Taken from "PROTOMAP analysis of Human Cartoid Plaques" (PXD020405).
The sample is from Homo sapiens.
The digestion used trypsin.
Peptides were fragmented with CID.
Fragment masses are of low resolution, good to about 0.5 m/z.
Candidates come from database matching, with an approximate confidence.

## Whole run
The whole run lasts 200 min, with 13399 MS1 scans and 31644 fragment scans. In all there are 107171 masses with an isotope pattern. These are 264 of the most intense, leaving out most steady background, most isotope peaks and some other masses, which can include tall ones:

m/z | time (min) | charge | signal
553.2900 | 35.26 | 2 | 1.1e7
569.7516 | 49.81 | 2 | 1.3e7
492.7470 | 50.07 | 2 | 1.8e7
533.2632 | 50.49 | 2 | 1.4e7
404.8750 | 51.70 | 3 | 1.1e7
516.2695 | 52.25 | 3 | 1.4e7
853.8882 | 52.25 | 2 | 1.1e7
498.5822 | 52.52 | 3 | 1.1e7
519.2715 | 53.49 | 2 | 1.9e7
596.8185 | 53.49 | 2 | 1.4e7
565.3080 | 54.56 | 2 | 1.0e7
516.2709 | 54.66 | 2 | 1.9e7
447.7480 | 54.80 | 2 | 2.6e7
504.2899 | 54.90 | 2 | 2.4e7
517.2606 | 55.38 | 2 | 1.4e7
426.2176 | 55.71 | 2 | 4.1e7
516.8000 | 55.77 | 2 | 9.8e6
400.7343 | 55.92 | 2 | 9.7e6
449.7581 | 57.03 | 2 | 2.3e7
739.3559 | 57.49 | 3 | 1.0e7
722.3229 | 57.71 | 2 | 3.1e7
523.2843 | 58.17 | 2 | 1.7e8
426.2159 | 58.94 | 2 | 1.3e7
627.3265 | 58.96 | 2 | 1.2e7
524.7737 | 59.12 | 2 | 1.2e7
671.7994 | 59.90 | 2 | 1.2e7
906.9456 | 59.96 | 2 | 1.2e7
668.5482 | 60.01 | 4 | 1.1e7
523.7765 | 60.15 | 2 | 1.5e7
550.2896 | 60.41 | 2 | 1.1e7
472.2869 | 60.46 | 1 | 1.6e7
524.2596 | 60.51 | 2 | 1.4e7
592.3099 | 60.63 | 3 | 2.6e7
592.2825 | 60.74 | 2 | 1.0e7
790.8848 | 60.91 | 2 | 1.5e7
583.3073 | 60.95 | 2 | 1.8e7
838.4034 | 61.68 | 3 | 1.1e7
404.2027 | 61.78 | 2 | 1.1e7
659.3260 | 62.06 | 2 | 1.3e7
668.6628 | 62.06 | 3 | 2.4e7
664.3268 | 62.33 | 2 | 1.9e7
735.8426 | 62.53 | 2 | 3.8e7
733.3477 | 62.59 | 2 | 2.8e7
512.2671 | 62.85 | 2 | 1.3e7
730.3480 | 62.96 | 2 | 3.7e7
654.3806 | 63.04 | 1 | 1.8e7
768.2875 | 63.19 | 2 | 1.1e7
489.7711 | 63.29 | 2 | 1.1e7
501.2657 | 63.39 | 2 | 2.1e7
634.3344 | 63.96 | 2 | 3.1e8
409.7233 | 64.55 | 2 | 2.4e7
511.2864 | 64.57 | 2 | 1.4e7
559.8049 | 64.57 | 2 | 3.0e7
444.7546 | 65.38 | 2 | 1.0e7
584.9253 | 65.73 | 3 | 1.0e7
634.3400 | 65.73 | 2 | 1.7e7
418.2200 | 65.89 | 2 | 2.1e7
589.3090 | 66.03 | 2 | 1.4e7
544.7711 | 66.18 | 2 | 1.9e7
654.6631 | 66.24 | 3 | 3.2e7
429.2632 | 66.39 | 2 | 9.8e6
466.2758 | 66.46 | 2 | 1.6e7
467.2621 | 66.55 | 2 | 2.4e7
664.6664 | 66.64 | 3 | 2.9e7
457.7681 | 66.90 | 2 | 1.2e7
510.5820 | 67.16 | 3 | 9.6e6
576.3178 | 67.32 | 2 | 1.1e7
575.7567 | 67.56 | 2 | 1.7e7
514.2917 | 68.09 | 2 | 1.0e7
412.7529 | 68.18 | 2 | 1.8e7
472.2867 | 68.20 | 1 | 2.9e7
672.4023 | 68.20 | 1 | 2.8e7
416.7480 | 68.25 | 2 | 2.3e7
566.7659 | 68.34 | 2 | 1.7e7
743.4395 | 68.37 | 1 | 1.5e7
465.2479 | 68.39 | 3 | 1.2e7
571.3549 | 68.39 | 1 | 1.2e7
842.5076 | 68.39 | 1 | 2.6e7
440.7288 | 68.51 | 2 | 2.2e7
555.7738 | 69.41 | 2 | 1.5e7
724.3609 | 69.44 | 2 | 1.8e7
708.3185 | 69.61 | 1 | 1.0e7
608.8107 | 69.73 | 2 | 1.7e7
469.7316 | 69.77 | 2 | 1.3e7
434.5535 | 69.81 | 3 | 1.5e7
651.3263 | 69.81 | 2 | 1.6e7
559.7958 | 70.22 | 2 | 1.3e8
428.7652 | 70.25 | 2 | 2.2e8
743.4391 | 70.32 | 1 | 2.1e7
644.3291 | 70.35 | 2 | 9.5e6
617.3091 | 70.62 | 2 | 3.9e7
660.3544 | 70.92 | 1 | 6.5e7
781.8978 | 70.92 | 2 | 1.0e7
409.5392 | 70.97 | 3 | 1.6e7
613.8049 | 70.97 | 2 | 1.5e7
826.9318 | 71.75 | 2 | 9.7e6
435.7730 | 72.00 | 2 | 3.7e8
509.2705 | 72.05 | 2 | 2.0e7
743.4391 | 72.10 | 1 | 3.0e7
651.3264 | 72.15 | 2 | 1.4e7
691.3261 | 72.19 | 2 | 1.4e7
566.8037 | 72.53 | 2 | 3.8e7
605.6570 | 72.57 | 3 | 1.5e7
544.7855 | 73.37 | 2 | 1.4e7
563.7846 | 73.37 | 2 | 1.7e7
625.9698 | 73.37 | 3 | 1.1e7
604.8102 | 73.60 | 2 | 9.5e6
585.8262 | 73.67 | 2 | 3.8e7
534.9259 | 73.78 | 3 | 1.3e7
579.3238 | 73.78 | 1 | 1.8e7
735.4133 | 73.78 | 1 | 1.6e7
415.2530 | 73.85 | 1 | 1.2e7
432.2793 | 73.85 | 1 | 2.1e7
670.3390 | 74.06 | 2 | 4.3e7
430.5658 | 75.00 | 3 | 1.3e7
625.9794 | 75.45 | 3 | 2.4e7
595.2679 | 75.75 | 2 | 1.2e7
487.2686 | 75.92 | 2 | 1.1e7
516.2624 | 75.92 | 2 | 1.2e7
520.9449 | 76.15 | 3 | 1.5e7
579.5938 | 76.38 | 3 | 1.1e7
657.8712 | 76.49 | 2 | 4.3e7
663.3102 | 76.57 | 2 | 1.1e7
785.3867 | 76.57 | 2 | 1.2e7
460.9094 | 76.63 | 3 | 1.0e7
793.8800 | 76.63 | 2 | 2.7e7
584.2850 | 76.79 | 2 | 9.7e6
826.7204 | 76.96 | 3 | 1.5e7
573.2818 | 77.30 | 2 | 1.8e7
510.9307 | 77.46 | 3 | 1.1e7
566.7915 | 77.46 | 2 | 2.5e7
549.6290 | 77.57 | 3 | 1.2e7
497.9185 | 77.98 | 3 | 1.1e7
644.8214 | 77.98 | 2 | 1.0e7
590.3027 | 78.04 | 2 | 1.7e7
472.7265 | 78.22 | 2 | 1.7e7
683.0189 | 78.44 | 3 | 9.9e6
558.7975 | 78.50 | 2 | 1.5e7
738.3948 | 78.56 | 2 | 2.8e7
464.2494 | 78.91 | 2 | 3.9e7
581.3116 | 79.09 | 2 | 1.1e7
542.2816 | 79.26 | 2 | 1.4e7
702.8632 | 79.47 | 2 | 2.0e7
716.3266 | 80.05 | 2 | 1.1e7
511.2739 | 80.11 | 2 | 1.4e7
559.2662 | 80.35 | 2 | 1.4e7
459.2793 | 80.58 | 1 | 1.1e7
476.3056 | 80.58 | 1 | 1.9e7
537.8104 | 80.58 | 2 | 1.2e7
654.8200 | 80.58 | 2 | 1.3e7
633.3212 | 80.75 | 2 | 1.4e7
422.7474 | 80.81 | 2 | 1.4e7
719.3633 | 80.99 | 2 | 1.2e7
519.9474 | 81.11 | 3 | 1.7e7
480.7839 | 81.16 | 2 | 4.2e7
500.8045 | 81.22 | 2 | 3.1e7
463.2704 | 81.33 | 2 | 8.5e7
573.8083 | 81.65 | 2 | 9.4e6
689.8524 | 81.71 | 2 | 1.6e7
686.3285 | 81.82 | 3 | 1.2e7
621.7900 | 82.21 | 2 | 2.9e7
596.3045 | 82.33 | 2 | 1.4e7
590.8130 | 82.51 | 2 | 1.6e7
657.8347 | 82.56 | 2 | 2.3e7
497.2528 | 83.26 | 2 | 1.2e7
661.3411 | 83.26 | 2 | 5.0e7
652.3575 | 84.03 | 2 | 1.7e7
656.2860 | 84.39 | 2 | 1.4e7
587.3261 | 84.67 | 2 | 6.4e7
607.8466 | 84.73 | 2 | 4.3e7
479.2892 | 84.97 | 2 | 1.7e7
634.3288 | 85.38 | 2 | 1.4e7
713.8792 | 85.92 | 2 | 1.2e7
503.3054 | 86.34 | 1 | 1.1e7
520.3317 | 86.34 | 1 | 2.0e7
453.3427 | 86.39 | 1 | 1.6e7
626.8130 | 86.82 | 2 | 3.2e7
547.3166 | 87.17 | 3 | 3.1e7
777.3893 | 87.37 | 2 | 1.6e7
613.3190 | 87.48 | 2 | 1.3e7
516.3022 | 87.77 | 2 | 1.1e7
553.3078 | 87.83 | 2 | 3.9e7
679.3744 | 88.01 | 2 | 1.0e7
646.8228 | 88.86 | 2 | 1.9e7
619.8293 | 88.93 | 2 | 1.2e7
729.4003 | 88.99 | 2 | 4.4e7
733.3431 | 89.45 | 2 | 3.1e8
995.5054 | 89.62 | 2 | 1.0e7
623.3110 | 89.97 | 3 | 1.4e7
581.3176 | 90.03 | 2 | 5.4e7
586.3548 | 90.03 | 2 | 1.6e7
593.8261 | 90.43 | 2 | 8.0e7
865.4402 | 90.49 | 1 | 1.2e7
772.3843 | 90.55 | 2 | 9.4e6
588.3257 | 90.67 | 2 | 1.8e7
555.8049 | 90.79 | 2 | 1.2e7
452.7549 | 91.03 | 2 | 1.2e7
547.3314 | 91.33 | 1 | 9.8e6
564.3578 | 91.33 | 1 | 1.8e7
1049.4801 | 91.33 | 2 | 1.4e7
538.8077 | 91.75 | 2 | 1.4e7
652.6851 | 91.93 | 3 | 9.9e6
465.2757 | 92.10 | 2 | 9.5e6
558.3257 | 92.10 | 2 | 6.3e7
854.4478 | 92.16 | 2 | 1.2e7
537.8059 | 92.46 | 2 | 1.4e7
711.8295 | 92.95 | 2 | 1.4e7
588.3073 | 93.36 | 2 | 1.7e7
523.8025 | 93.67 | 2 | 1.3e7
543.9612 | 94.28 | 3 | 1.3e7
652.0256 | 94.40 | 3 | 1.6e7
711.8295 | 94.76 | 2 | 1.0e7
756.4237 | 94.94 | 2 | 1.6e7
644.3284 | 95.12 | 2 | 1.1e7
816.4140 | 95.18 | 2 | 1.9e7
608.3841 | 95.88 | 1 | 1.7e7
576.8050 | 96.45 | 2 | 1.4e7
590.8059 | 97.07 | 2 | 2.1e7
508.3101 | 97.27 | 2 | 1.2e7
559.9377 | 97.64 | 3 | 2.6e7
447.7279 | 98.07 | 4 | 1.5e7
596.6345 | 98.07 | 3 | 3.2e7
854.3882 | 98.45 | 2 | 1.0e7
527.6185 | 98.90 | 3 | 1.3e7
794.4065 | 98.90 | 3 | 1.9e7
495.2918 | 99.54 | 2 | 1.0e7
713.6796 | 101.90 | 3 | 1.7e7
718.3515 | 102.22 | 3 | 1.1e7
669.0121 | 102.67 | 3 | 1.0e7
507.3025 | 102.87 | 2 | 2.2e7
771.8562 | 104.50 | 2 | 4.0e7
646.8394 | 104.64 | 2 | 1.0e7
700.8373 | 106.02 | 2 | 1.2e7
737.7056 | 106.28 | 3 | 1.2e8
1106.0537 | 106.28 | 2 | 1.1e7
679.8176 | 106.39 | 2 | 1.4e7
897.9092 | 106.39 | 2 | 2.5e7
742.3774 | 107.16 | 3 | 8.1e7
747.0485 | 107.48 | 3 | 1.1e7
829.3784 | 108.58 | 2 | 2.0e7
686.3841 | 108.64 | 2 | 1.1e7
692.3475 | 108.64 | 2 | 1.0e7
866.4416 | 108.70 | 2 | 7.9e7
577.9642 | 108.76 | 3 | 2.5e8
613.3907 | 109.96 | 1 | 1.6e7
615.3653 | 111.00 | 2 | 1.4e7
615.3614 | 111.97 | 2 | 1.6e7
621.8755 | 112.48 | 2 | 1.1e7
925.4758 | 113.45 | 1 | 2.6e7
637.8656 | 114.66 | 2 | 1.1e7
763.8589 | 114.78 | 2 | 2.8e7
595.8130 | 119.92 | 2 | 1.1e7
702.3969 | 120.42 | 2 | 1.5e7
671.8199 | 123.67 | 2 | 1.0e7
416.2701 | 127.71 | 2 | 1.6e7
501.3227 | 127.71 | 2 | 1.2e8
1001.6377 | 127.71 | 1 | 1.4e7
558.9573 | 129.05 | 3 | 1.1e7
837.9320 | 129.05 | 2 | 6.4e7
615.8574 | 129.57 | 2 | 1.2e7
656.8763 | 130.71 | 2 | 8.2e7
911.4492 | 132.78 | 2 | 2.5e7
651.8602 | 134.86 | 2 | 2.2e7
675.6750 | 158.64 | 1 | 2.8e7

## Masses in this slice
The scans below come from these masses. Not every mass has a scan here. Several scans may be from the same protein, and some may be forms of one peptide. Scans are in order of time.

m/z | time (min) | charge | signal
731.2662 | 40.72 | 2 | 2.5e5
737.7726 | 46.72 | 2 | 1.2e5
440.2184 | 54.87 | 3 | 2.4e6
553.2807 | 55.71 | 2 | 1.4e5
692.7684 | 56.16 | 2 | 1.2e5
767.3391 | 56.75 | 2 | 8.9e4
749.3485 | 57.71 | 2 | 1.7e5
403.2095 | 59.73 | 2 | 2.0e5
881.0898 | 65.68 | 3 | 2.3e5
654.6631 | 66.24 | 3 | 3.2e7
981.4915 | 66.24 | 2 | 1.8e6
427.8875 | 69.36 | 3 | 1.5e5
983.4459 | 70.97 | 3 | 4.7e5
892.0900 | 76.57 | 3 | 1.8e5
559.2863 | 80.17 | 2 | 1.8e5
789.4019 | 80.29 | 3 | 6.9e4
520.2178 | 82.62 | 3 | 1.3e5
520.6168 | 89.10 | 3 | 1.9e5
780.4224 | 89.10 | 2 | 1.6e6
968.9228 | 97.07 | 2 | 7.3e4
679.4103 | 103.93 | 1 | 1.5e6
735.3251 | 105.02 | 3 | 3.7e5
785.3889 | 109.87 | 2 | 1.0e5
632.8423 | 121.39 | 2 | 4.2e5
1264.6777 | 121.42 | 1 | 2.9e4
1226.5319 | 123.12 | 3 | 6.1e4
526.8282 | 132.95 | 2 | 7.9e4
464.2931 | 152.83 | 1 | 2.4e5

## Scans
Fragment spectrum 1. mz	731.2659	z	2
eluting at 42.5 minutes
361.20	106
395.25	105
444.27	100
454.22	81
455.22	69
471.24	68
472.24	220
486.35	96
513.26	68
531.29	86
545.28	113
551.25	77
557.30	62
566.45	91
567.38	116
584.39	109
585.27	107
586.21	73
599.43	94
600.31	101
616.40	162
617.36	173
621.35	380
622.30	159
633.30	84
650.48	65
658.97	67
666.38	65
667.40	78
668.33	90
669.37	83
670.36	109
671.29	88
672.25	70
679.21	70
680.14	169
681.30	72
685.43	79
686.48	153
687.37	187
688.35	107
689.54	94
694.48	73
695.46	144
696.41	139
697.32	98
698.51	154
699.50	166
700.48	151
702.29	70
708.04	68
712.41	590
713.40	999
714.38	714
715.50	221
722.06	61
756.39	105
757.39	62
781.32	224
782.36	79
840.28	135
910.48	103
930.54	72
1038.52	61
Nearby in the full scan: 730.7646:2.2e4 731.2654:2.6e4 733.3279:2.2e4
Peptide call: M(ox)DC(cam)QEC(cam)PEGYR selected as M+1 (moderate, 80%)
Annotated peaks:
m/z 395.25: y3+
m/z 551.25: b4+
m/z 621.35: y5+
m/z 622.30: y5+ iso1
m/z 680.14: b5+
m/z 681.30: b5+ iso1
m/z 781.32: y6+
m/z 782.36: y6+ iso1
m/z 840.28: b6+
m/z 910.48: y7+
m/z 1038.52: y8+

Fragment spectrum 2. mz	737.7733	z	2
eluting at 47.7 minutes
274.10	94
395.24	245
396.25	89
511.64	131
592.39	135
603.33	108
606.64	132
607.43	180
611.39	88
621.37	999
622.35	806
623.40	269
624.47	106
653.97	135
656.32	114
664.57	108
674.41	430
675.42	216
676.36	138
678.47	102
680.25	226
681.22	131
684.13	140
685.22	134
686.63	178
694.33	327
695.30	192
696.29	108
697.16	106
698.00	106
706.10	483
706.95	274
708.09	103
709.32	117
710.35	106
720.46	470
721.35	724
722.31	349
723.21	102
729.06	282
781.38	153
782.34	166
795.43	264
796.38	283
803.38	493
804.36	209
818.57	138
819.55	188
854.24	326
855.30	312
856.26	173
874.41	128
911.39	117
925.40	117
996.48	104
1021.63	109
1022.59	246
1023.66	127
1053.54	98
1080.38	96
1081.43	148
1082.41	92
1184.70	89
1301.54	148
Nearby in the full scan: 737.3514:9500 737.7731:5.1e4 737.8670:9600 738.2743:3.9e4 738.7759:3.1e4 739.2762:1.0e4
Peptide call: M(ox)DC(cam)QE(me)C(cam)PEGYR (moderate, 70%) or M(ox)D(me)C(cam)QEC(cam)PEGYR (very low, 15%)
The site of the modification is ambiguous.
Annotated peaks for the leading candidate:
m/z 395.24: y3+ or a3+
m/z 603.33: y5-H2O+
m/z 621.37: y5+
m/z 664.57: y10++
m/z 694.33: b5+
m/z 695.30: b5+ iso1
m/z 729.06: p-H2O++
m/z 781.38: y6+
m/z 854.24: b6+
m/z 1080.38: b8+

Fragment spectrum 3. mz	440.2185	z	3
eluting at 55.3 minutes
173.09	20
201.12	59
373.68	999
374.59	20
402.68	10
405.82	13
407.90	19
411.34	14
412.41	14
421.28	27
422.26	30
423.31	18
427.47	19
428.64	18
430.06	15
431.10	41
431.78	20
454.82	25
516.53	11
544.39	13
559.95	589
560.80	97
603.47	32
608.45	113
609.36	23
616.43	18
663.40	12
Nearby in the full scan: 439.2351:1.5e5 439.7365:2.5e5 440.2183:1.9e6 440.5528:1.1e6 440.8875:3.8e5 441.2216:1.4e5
Peptide call: EAEMRQ(deam)DLGIR (moderate, 80%) or EAEMR(cit)QDLGIR (very low, 5%)
The site of the modification is ambiguous.
Annotated peaks for the leading candidate:
m/z 201.12: b2+
m/z 373.68: b6++ or y9+++
m/z 422.26: b7-H2O++
m/z 431.10: b7++
m/z 559.95: y9++

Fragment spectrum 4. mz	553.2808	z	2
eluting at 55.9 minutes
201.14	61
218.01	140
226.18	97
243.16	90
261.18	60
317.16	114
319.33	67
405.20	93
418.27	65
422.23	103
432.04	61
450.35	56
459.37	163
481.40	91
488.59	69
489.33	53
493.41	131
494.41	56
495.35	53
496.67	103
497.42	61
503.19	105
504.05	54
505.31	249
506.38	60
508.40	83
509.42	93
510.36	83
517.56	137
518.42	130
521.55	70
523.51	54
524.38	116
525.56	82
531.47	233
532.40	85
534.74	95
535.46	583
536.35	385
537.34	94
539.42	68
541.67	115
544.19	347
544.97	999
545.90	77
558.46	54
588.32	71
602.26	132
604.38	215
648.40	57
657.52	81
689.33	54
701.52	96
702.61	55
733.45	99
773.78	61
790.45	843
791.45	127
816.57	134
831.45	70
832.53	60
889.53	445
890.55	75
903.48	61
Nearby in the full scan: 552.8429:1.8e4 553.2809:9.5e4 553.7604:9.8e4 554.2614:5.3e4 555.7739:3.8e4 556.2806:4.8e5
Peptide call: C(pam)DDLEALKK (low, 55%)
Annotated peaks:
m/z 405.20: b3+
m/z 459.37: y4+
m/z 544.19: p-H2O++
m/z 588.32: y5+
m/z 701.52: y6+
m/z 702.61: y6+ iso1
m/z 816.57: y7+
m/z 831.45: b7+

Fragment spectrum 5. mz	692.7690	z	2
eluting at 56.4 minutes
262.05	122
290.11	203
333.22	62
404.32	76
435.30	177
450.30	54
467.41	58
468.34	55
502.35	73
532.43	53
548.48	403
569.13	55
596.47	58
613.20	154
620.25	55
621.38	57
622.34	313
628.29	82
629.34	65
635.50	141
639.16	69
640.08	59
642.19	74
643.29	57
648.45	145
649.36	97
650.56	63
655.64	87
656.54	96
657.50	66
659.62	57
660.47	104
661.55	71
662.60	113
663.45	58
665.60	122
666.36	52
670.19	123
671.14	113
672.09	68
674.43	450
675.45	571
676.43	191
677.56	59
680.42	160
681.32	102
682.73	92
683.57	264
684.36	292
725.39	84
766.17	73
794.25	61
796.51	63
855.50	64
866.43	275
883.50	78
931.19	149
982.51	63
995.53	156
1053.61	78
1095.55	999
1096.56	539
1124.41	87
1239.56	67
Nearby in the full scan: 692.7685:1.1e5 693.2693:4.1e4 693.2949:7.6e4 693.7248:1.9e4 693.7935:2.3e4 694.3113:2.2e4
Peptide call: no reliable match

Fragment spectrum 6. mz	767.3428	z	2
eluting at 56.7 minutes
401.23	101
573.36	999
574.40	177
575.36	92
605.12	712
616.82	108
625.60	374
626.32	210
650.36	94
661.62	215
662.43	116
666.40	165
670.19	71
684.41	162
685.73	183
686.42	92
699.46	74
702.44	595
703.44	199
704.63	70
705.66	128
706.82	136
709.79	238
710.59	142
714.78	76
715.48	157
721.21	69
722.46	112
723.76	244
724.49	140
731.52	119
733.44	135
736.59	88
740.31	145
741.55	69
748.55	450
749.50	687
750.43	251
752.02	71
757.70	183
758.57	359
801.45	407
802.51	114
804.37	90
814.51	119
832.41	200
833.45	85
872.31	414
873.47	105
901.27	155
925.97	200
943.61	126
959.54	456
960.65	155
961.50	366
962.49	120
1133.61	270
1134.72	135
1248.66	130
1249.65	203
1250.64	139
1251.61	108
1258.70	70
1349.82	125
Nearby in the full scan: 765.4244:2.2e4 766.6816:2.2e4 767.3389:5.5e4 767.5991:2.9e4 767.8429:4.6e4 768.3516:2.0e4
Peptide call: unidentified

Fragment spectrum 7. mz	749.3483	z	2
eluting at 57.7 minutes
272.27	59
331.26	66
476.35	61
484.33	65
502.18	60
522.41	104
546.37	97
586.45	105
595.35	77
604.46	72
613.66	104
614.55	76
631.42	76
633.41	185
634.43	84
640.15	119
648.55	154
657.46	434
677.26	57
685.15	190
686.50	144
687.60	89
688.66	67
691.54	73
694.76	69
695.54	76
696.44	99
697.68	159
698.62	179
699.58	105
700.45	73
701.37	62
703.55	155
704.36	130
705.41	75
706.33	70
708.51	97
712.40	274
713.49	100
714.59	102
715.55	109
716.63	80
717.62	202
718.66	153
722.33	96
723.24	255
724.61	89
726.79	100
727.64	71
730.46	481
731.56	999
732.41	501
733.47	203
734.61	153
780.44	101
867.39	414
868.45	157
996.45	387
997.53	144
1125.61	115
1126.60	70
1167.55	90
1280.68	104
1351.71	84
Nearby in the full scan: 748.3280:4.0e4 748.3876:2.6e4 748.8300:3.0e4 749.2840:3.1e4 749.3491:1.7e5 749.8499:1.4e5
Peptide call: LASTEESM(ox)C(pam)QLAK (moderate, 75%)
Annotated peaks:
m/z 272.27: b3+
m/z 331.26: y3+
m/z 484.33: b5-H2O+
m/z 502.18: b5+
m/z 631.42: b6+
m/z 633.41: y5+
m/z 634.43: y5+ iso1
m/z 657.46: y11++
m/z 780.44: y6+
m/z 867.39: y7+
m/z 868.45: y7+ iso1
m/z 996.45: y8+
m/z 997.53: y8+ iso1
m/z 1125.61: y9+
m/z 1126.60: y9+ iso1
m/z 1167.55: b10+
m/z 1280.68: b11+
m/z 1351.71: b12+

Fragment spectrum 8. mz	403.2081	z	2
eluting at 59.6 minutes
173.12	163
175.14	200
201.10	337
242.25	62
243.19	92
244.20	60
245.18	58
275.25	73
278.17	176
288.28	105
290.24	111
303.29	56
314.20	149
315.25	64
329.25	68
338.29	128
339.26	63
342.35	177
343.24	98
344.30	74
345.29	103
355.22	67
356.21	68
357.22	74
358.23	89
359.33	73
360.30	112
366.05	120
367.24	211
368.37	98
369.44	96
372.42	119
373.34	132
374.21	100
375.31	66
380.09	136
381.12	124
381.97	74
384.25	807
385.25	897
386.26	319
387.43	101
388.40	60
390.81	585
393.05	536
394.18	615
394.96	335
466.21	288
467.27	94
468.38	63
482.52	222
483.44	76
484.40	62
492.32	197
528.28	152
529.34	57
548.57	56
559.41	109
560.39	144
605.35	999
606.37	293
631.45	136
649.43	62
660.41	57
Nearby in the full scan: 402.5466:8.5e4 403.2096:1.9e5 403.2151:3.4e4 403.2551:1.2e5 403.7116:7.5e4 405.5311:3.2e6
Peptide call: AQ(deam)LVDMK (high, 95%)
Annotated peaks:
m/z 173.12: a2+
m/z 201.10: b2+
m/z 278.17: y2+
m/z 303.29: y5++
m/z 314.20: b3+
m/z 393.05: y3+
m/z 394.18: p-H2O++
m/z 492.32: y4+
m/z 528.28: b5+
m/z 529.34: b5+ iso1
m/z 605.35: y5+
m/z 606.37: y5+ iso1

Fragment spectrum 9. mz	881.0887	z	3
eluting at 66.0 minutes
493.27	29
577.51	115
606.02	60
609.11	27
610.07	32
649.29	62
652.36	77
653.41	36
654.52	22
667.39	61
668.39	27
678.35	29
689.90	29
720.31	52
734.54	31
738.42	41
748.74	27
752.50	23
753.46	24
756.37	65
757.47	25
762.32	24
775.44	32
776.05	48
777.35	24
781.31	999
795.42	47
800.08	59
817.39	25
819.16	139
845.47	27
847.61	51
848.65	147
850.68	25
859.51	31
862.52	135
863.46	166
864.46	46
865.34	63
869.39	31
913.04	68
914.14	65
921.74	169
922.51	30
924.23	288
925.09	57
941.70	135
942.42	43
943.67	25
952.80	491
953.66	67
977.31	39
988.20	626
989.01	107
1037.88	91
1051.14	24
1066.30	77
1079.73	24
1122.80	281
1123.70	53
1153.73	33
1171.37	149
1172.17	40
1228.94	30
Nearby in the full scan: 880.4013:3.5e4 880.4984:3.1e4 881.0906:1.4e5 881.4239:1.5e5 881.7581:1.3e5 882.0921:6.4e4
Peptide call: GEGGPP(ox)GVAGPP(ox)GGSGPAGPP(ox)GP(ox)QGVKGER (very low, 25%) or GEGGPP(ox)GVAGPP(ox)GGSGPAGP(ox)P(ox)GPQGVKGER (very low, 5%)
The site of the modification is ambiguous.
Annotated peaks for the leading candidate:
m/z 577.51: y11++
m/z 649.29: b8-H2O+
m/z 667.39: b8+
m/z 668.39: b8+ iso1
m/z 720.31: b9-H2O+
m/z 738.42: b9+
m/z 777.35: b10-H2O+
m/z 781.31: y26+++
m/z 795.42: b10+
m/z 819.16: y18++ or y28+++
m/z 862.52: y29+++
m/z 924.23: y20++
m/z 952.80: y21++
m/z 988.20: y22++
m/z 1037.88: y23++
m/z 1122.80: y25++
m/z 1153.73: y11+
m/z 1171.37: y26++

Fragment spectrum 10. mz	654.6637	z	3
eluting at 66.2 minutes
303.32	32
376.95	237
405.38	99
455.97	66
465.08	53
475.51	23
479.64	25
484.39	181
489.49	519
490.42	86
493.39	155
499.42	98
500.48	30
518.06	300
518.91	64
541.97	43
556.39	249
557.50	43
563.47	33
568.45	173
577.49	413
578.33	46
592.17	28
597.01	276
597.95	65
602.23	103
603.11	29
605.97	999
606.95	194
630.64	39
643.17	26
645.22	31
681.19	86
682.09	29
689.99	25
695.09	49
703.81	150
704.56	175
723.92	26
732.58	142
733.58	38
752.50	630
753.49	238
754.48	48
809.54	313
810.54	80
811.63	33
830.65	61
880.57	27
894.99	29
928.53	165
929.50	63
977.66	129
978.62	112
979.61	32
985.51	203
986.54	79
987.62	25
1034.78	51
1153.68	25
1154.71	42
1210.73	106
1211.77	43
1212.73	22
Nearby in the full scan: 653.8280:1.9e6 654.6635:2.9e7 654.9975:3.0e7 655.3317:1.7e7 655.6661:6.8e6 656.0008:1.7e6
Peptide call: SGDRGETGPAGPAGPVGPVGAR (high, 90%)
Annotated peaks:
m/z 303.32: y3+
m/z 376.95: y8++
m/z 405.38: y9++
m/z 484.39: b11-H2O++
m/z 489.49: y11++
m/z 493.39: b11++
m/z 499.42: y5+
m/z 500.48: y5+ iso1
m/z 518.06: y12++
m/z 541.97: b12++
m/z 556.39: y6+
m/z 557.50: y6+ iso1
m/z 568.45: b13-H2O++ or y19+++
m/z 577.49: b13++
m/z 597.01: b14-H2O++
m/z 602.23: b6+ or y14++
m/z 605.97: b14++
m/z 630.64: y15++
m/z 681.19: y16++
m/z 703.81: b16++
m/z 732.58: b17++
m/z 752.50: y8+
m/z 753.49: y8+ iso1
m/z 809.54: y9+
m/z 810.54: y9+ iso1
m/z 830.65: b19++
m/z 880.57: y10+
m/z 928.53: b10+
m/z 929.50: b10+ iso1
m/z 977.66: y11+
m/z 985.51: b11+
m/z 986.54: b11+ iso1
m/z 1034.78: y12+
m/z 1153.68: b13+
m/z 1210.73: b14+
m/z 1211.77: b14+ iso1

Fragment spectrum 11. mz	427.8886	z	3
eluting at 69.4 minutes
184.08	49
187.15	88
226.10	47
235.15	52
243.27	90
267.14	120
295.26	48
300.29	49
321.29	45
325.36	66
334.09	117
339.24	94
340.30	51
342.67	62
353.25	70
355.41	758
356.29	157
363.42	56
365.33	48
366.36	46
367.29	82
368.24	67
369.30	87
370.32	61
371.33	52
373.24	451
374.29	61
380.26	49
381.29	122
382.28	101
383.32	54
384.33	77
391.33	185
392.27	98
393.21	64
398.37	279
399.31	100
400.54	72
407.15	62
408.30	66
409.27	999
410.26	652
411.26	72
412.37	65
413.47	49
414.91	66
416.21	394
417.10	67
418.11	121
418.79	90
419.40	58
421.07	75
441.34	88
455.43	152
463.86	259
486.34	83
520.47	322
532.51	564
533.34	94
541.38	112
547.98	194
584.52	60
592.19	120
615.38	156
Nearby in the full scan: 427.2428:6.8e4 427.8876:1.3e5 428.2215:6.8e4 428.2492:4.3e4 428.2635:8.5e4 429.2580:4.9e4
Peptide call: VWSLEESRYL (low, 45%)
Annotated peaks:
m/z 295.26: y2+
m/z 334.09: y5++
m/z 373.24: b3+
m/z 374.29: b3+ iso1
m/z 416.21: b7++
m/z 455.43: y7++
m/z 486.34: b4+
m/z 592.19: y9++
m/z 615.38: b5+

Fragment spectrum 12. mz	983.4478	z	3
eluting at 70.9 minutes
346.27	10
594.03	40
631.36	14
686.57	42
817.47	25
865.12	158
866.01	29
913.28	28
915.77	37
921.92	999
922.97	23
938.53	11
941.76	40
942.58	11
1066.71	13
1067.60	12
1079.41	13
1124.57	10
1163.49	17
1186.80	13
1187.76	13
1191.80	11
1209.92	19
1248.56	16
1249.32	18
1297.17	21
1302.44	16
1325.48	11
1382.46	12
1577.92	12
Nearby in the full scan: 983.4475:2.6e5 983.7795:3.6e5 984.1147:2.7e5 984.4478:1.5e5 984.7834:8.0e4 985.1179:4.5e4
Peptide call: GEP(ox)GPP(ox)GPAGFAGPP(ox)GADGQP(ox)GAKGEP(ox)GDAGAK (very low, 35%)
Annotated peaks:
m/z 346.27: y4+
m/z 594.03: y13++
m/z 631.36: y7+
m/z 686.57: y15++
m/z 817.47: y9+
m/z 913.28: y20++
m/z 921.92: y31+++
m/z 941.76: y21++
m/z 1124.57: b13+

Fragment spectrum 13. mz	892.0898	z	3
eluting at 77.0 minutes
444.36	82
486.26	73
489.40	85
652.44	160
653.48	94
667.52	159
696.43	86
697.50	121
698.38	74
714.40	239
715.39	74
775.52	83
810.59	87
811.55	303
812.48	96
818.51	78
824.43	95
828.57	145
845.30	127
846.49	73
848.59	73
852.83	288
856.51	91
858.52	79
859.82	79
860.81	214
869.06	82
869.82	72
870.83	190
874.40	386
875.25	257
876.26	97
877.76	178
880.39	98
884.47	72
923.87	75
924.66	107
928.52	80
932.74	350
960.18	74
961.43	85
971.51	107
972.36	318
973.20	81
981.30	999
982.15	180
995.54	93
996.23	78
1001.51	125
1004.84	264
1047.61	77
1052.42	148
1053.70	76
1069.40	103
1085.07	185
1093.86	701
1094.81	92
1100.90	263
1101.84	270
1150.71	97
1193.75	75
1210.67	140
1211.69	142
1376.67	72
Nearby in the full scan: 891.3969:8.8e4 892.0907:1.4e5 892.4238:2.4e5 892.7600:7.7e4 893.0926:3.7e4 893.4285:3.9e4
Peptide call: GFP(ox)GNPGAP(ox)GSP(ox)GPAGQQGAIGSP(ox)GPAGPR (very low, 20%) or GFP(ox)GNPGAP(ox)GSPGP(ox)AGQQGAIGSP(ox)GPAGPR (very low, 5%) or GFPGNP(ox)GAP(ox)GSP(ox)GPAGQQGAIGSP(ox)GPAGPR (very low, 5%)
The site of the modification is ambiguous.
Annotated peaks for the leading candidate:
m/z 489.40: b5+
m/z 667.52: y7+
m/z 696.43: b8-H2O+
m/z 714.40: b8+
m/z 715.39: b8+ iso1
m/z 811.55: y9+
m/z 812.48: y9+ iso1
m/z 852.83: y19++
m/z 856.51: a10+
m/z 884.47: b10+
m/z 924.66: y10+ or y21++
m/z 932.74: b21++
m/z 961.43: b22++
m/z 971.51: b11+
m/z 972.36: y22-H2O++
m/z 981.30: y22++
m/z 995.54: y11+
m/z 1004.84: b23++
m/z 1093.86: y25++
m/z 1150.71: y26++
m/z 1210.67: a14+

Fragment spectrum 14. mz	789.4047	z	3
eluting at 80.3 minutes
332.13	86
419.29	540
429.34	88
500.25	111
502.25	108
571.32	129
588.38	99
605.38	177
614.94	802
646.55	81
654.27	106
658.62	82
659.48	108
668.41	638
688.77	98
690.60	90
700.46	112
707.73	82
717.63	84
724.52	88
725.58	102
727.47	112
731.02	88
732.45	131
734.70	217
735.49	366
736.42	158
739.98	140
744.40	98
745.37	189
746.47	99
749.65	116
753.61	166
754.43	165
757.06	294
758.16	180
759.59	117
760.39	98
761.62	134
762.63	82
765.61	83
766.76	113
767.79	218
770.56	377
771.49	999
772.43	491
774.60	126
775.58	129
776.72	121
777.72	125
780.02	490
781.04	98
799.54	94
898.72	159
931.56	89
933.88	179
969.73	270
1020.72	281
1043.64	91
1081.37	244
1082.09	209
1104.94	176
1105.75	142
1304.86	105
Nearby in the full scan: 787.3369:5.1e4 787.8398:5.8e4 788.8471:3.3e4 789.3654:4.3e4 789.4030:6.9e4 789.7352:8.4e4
Peptide call: RVEN(deam)SIPAAGETQNVEVAAGPAGK (very low, 15%) or RVENSIPAAGETQN(deam)VEVAAGPAGK (very low, 10%) or R(cit)VENSIPAAGETQNVEVAAGPAGK (very low, 10%)
The site of the modification is ambiguous.
Annotated peaks for the leading candidate:
m/z 429.34: y5+
m/z 500.25: y6+ or b4+
m/z 571.32: y7+
m/z 700.46: b6+
m/z 775.58: b15-H2O++
m/z 799.54: y9+
m/z 898.72: b17++ or y10+
m/z 933.88: y20++ or b18++
m/z 969.73: b19++
m/z 1082.09: b22++

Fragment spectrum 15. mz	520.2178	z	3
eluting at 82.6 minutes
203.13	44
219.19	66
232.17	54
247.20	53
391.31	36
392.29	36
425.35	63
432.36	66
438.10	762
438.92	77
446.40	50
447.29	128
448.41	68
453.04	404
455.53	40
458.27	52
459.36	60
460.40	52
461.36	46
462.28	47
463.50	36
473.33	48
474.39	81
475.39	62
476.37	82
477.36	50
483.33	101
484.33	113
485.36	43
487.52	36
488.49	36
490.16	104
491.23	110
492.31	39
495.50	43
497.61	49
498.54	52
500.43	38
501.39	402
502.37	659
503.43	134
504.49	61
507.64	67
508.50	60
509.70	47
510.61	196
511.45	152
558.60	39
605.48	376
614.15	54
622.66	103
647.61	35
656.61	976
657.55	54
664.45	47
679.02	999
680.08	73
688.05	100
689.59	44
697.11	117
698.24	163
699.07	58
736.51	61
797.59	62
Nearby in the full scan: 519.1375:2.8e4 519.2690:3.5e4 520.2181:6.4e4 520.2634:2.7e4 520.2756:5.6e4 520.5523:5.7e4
Peptide call: none found

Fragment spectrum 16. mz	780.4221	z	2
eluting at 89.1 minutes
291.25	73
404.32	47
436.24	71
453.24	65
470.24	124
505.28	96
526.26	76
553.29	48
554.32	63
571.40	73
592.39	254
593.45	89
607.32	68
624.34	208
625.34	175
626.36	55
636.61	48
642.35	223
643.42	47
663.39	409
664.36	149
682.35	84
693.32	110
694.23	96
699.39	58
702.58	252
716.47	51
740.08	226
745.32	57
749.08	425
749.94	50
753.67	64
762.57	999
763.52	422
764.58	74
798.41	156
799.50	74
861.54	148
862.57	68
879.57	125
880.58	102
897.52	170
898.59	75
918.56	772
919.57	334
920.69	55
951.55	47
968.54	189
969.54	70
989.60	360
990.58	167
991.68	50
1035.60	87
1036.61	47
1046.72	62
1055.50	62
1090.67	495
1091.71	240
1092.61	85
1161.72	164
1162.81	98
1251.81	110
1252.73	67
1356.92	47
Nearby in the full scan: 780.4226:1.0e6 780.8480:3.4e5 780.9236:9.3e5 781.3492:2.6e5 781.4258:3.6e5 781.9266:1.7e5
Peptide call: GVNQATAGVVASTISGK (very high, 99%)
Annotated peaks:
m/z 291.25: y3+
m/z 404.32: y4+
m/z 453.24: b5-NH3+
m/z 470.24: b5+
m/z 505.28: y5+
m/z 553.29: b6-H2O+
m/z 554.32: b6-NH3+
m/z 571.40: b6+
m/z 592.39: y6+
m/z 593.45: y6+ iso1
m/z 624.34: b7-H2O+
m/z 642.35: b7+
m/z 643.42: b7+ iso1
m/z 663.39: y7+
m/z 664.36: y7+ iso1
m/z 682.35: b8-NH3+
m/z 699.39: b8+
m/z 702.58: y15++
m/z 762.57: y8+
m/z 763.52: y8+ iso1
m/z 798.41: b9+
m/z 799.50: b9+ iso1
m/z 861.54: y9+
m/z 862.57: y9+ iso1
m/z 879.57: b10-H2O+
m/z 897.52: b10+
m/z 898.59: b10+ iso1
m/z 918.56: y10+
m/z 919.57: y10+ iso1
m/z 951.55: b11-NH3+
m/z 968.54: b11+
m/z 969.54: b11+ iso1
m/z 989.60: y11+
m/z 990.58: y11+ iso1
m/z 1055.50: b12+
m/z 1090.67: y12+
m/z 1091.71: y12+ iso1
m/z 1161.72: y13+
m/z 1162.81: y13+ iso1

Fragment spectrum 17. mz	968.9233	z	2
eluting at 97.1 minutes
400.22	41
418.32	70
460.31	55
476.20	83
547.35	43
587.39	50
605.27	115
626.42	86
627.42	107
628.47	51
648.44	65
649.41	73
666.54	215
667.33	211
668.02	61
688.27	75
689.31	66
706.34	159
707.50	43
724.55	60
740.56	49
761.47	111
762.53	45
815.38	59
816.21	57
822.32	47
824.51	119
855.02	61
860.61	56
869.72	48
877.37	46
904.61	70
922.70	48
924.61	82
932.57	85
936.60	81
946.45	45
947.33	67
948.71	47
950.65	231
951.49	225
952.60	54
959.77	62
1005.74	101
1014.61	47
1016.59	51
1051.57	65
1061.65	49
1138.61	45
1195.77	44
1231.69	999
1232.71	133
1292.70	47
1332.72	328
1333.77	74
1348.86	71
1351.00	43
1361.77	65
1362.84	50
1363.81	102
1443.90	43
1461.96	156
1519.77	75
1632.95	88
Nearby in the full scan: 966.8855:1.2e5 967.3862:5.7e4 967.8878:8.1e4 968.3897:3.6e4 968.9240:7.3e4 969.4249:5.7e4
Peptide call: C(cam)EWETPEGC(cam)E(me)QVLTGK (moderate, 80%) or C(cam)EWETPE(me)GC(cam)EQVLTGK (very low, 10%)
The site of the modification is ambiguous.
Annotated peaks for the leading candidate:
m/z 418.32: y4+
m/z 476.20: b3+
m/z 587.39: b4-H2O+
m/z 605.27: b4+
m/z 627.42: y6-H2O+
m/z 688.27: b5-H2O+
m/z 706.34: b5+
m/z 707.50: b5+ iso1
m/z 824.51: y14++
m/z 904.61: a7+
m/z 932.57: b7+
m/z 948.71: y8+
m/z 1005.74: y9+
m/z 1231.69: y11+
m/z 1232.71: y11+ iso1
m/z 1292.70: b10+
m/z 1332.72: y12+
m/z 1333.77: y12+ iso1
m/z 1443.90: y13-H2O+
m/z 1461.96: y13+
m/z 1519.77: b12+
m/z 1632.95: b13+

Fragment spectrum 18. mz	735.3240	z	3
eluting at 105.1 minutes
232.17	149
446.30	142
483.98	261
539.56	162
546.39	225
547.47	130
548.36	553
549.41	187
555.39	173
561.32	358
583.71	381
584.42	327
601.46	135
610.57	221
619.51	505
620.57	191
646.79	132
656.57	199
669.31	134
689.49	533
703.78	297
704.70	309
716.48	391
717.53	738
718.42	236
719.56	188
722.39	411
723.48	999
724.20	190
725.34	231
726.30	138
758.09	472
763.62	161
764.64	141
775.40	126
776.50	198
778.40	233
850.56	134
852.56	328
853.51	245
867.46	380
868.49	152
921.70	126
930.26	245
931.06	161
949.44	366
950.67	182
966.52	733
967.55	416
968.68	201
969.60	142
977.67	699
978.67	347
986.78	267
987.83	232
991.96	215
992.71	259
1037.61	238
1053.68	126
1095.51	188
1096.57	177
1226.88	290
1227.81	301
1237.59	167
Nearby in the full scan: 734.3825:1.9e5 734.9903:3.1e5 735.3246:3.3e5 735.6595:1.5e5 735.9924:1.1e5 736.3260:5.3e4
Peptide call: unknown

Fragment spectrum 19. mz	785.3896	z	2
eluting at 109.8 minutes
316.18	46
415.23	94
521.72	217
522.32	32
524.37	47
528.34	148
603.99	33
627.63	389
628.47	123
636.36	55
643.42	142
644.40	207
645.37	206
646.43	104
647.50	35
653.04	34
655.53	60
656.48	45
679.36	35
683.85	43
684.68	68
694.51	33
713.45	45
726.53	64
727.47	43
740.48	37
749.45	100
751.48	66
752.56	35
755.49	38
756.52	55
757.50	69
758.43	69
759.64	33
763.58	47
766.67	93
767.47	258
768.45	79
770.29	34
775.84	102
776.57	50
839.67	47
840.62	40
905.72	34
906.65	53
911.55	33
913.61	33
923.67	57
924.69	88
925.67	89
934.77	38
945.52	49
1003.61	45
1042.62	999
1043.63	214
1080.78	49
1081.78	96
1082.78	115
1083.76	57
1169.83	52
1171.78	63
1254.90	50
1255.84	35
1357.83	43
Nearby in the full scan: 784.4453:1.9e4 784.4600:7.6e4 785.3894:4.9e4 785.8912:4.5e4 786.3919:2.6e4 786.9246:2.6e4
Peptide call: VIDAEPPVIDWC(cam)R (very high, 99%)
Annotated peaks:
m/z 528.34: b5+
m/z 636.36: y4+
m/z 679.36: y11++
m/z 694.51: a7+
m/z 749.45: y5+
m/z 776.57: p-H2O++
m/z 906.65: a9+
m/z 934.77: b9+
m/z 945.52: y7+
m/z 1042.62: y8+
m/z 1043.63: y8+ iso1
m/z 1171.78: y9+
m/z 1357.83: y11+

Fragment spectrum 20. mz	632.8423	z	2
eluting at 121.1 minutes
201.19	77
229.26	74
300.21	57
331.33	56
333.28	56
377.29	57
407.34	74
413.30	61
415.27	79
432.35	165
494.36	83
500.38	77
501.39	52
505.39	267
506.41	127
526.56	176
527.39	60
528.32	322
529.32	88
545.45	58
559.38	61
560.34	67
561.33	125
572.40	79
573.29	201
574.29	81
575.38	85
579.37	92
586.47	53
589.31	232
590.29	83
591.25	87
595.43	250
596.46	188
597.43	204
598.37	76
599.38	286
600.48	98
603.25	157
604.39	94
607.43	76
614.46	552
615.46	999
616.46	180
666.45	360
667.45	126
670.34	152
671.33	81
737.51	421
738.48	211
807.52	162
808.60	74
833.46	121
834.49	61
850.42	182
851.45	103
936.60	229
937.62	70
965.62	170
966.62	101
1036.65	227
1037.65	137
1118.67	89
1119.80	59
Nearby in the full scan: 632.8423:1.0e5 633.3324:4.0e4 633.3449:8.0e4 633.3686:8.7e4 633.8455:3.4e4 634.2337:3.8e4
Peptide call: DLADLAAYTALK (very high, 99%)
Annotated peaks:
m/z 201.19: a2+
m/z 229.26: b2+
m/z 300.21: b3+
m/z 331.33: y3+
m/z 415.27: b4+
m/z 432.35: y4+
m/z 500.38: a5+
m/z 528.32: b5+
m/z 529.32: b5+ iso1
m/z 575.38: y11++
m/z 595.43: y5+
m/z 599.38: b6+
m/z 600.48: b6+ iso1
m/z 666.45: y6+
m/z 667.45: y6+ iso1
m/z 670.34: b7+
m/z 671.33: b7+ iso1
m/z 737.51: y7+
m/z 738.48: y7+ iso1
m/z 833.46: b8+
m/z 834.49: b8+ iso1
m/z 850.42: y8+
m/z 851.45: y8+ iso1
m/z 965.62: y9+
m/z 966.62: y9+ iso1
m/z 1036.65: y10+
m/z 1037.65: y10+ iso1
m/z 1118.67: b11+
m/z 1119.80: b11+ iso1

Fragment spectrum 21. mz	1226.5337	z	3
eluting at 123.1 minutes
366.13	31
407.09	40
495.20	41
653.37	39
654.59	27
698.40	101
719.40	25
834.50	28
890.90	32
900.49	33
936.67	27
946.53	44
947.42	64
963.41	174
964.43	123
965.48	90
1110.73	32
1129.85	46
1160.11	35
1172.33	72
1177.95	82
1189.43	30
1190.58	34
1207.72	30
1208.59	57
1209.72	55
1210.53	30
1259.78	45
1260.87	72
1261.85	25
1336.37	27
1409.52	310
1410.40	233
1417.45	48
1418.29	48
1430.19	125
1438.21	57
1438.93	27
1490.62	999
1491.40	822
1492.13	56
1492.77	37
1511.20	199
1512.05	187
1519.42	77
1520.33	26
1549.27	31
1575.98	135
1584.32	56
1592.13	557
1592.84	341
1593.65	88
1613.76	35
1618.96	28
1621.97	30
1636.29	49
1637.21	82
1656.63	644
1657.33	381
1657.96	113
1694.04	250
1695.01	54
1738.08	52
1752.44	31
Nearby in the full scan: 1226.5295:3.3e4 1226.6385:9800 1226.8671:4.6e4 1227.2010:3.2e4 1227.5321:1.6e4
Peptide call: M(ox)SQSSGSGDGNDDEATTSKDGGFSSPSPSAAAAAQEVR selected as M+2 (very low, 25%) or HGEQESSKNPEMAC(cam)HGSSSFLPAANDTATLC(cam)ESK (very low, 20%)
More than one sequence is compatible with the scan.
Annotated peaks for the leading candidate:
m/z 936.67: b19++
m/z 1575.98: y16+
m/z 1613.76: y34++
m/z 1637.21: b35++
m/z 1656.63: b17+
m/z 1657.33: y35++

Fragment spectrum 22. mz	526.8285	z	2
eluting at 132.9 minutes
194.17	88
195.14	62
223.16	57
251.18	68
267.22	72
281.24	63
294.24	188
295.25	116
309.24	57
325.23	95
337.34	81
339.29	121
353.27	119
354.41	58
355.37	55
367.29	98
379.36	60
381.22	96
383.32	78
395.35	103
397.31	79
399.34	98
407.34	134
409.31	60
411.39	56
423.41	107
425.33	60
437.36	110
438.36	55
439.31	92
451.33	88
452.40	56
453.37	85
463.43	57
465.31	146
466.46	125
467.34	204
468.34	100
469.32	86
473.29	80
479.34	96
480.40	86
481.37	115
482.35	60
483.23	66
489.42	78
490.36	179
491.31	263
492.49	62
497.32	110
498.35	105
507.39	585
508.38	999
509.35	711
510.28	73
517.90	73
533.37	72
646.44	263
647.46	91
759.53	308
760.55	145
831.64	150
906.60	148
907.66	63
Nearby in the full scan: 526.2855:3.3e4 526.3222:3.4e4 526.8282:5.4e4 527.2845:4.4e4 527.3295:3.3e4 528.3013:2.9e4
Peptide call: KYILQLFK (high, 90%)
Annotated peaks:
m/z 294.24: y2+
m/z 407.34: y3+
m/z 490.36: a4+
m/z 517.90: p-H2O++
m/z 646.44: b5+
m/z 647.46: b5+ iso1
m/z 759.53: b6+
m/z 760.55: b6+ iso1
m/z 906.60: b7+

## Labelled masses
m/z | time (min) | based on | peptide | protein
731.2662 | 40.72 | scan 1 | M(ox)DC(cam)QEC(cam)PEGYR selected as M+1 (uncertain) | FLNA, if the peptide is right
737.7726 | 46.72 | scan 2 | M(ox)DC(cam)QE(me)C(cam)PEGYR (site uncertain) | FLNA
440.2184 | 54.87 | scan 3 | EAEMRQ(deam)DLGIR (site uncertain) | APOBR
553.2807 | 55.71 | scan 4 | C(pam)DDLEALKK (uncertain) | ITGB1, if the peptide is right
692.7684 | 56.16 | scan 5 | unknown | -
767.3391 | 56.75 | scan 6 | unknown | -
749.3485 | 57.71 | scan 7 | LASTEESM(ox)C(pam)QLAK (uncertain) | HIP1, if the peptide is right
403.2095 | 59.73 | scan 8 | AQ(deam)LVDMK | FGA
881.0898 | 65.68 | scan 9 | GEGGPP(ox)GVAGPP(ox)GGSGPAGPP(ox)GP(ox)QGVKGER (only a guess) | COL3A1, if the peptide is right
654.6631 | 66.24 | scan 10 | SGDRGETGPAGPAGPVGPVGAR | COL1A1
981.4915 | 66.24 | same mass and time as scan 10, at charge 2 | SGDRGETGPAGPAGPVGPVGAR | COL1A1
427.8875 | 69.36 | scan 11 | VWSLEESRYL (only a guess) | Putative uncharacterized protein LOC100129027 (Q6AWC8), if the peptide is right
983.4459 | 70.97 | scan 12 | GEP(ox)GPP(ox)GPAGFAGPP(ox)GADGQP(ox)GAKGEP(ox)GDAGAK (only a guess) | COL1A1, if the peptide is right
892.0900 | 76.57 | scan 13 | GFP(ox)GNPGAP(ox)GSP(ox)GPAGQQGAIGSP(ox)GPAGPR (only a guess) | COL3A1, if the peptide is right
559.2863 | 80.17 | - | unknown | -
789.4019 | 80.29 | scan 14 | RVEN(deam)SIPAAGETQNVEVAAGPAGK (only a guess) | SART3, if the peptide is right
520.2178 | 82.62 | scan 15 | unknown | -
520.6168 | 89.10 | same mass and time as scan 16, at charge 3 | GVNQATAGVVASTISGK | HIP1
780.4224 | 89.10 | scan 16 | GVNQATAGVVASTISGK | HIP1
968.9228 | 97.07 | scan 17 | C(cam)EWETPEGC(cam)E(me)QVLTGK (site uncertain) | C4BPA
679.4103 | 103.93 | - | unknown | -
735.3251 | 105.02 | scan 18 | unknown | -
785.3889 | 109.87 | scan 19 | VIDAEPPVIDWC(cam)R | SVEP1
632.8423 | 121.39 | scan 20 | DLADLAAYTALK | LAMA5
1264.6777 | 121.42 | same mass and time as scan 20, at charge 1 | DLADLAAYTALK | LAMA5
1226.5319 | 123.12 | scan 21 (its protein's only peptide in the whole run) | M(ox)SQSSGSGDGNDDEATTSKDGGFSSPSPSAAAAAQEVR selected as M+2 (only a guess) | CUL4B, if the peptide is right (rests on one peptide)
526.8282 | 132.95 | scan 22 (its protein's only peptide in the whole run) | KYILQLFK | CCR4 (rests on one peptide)
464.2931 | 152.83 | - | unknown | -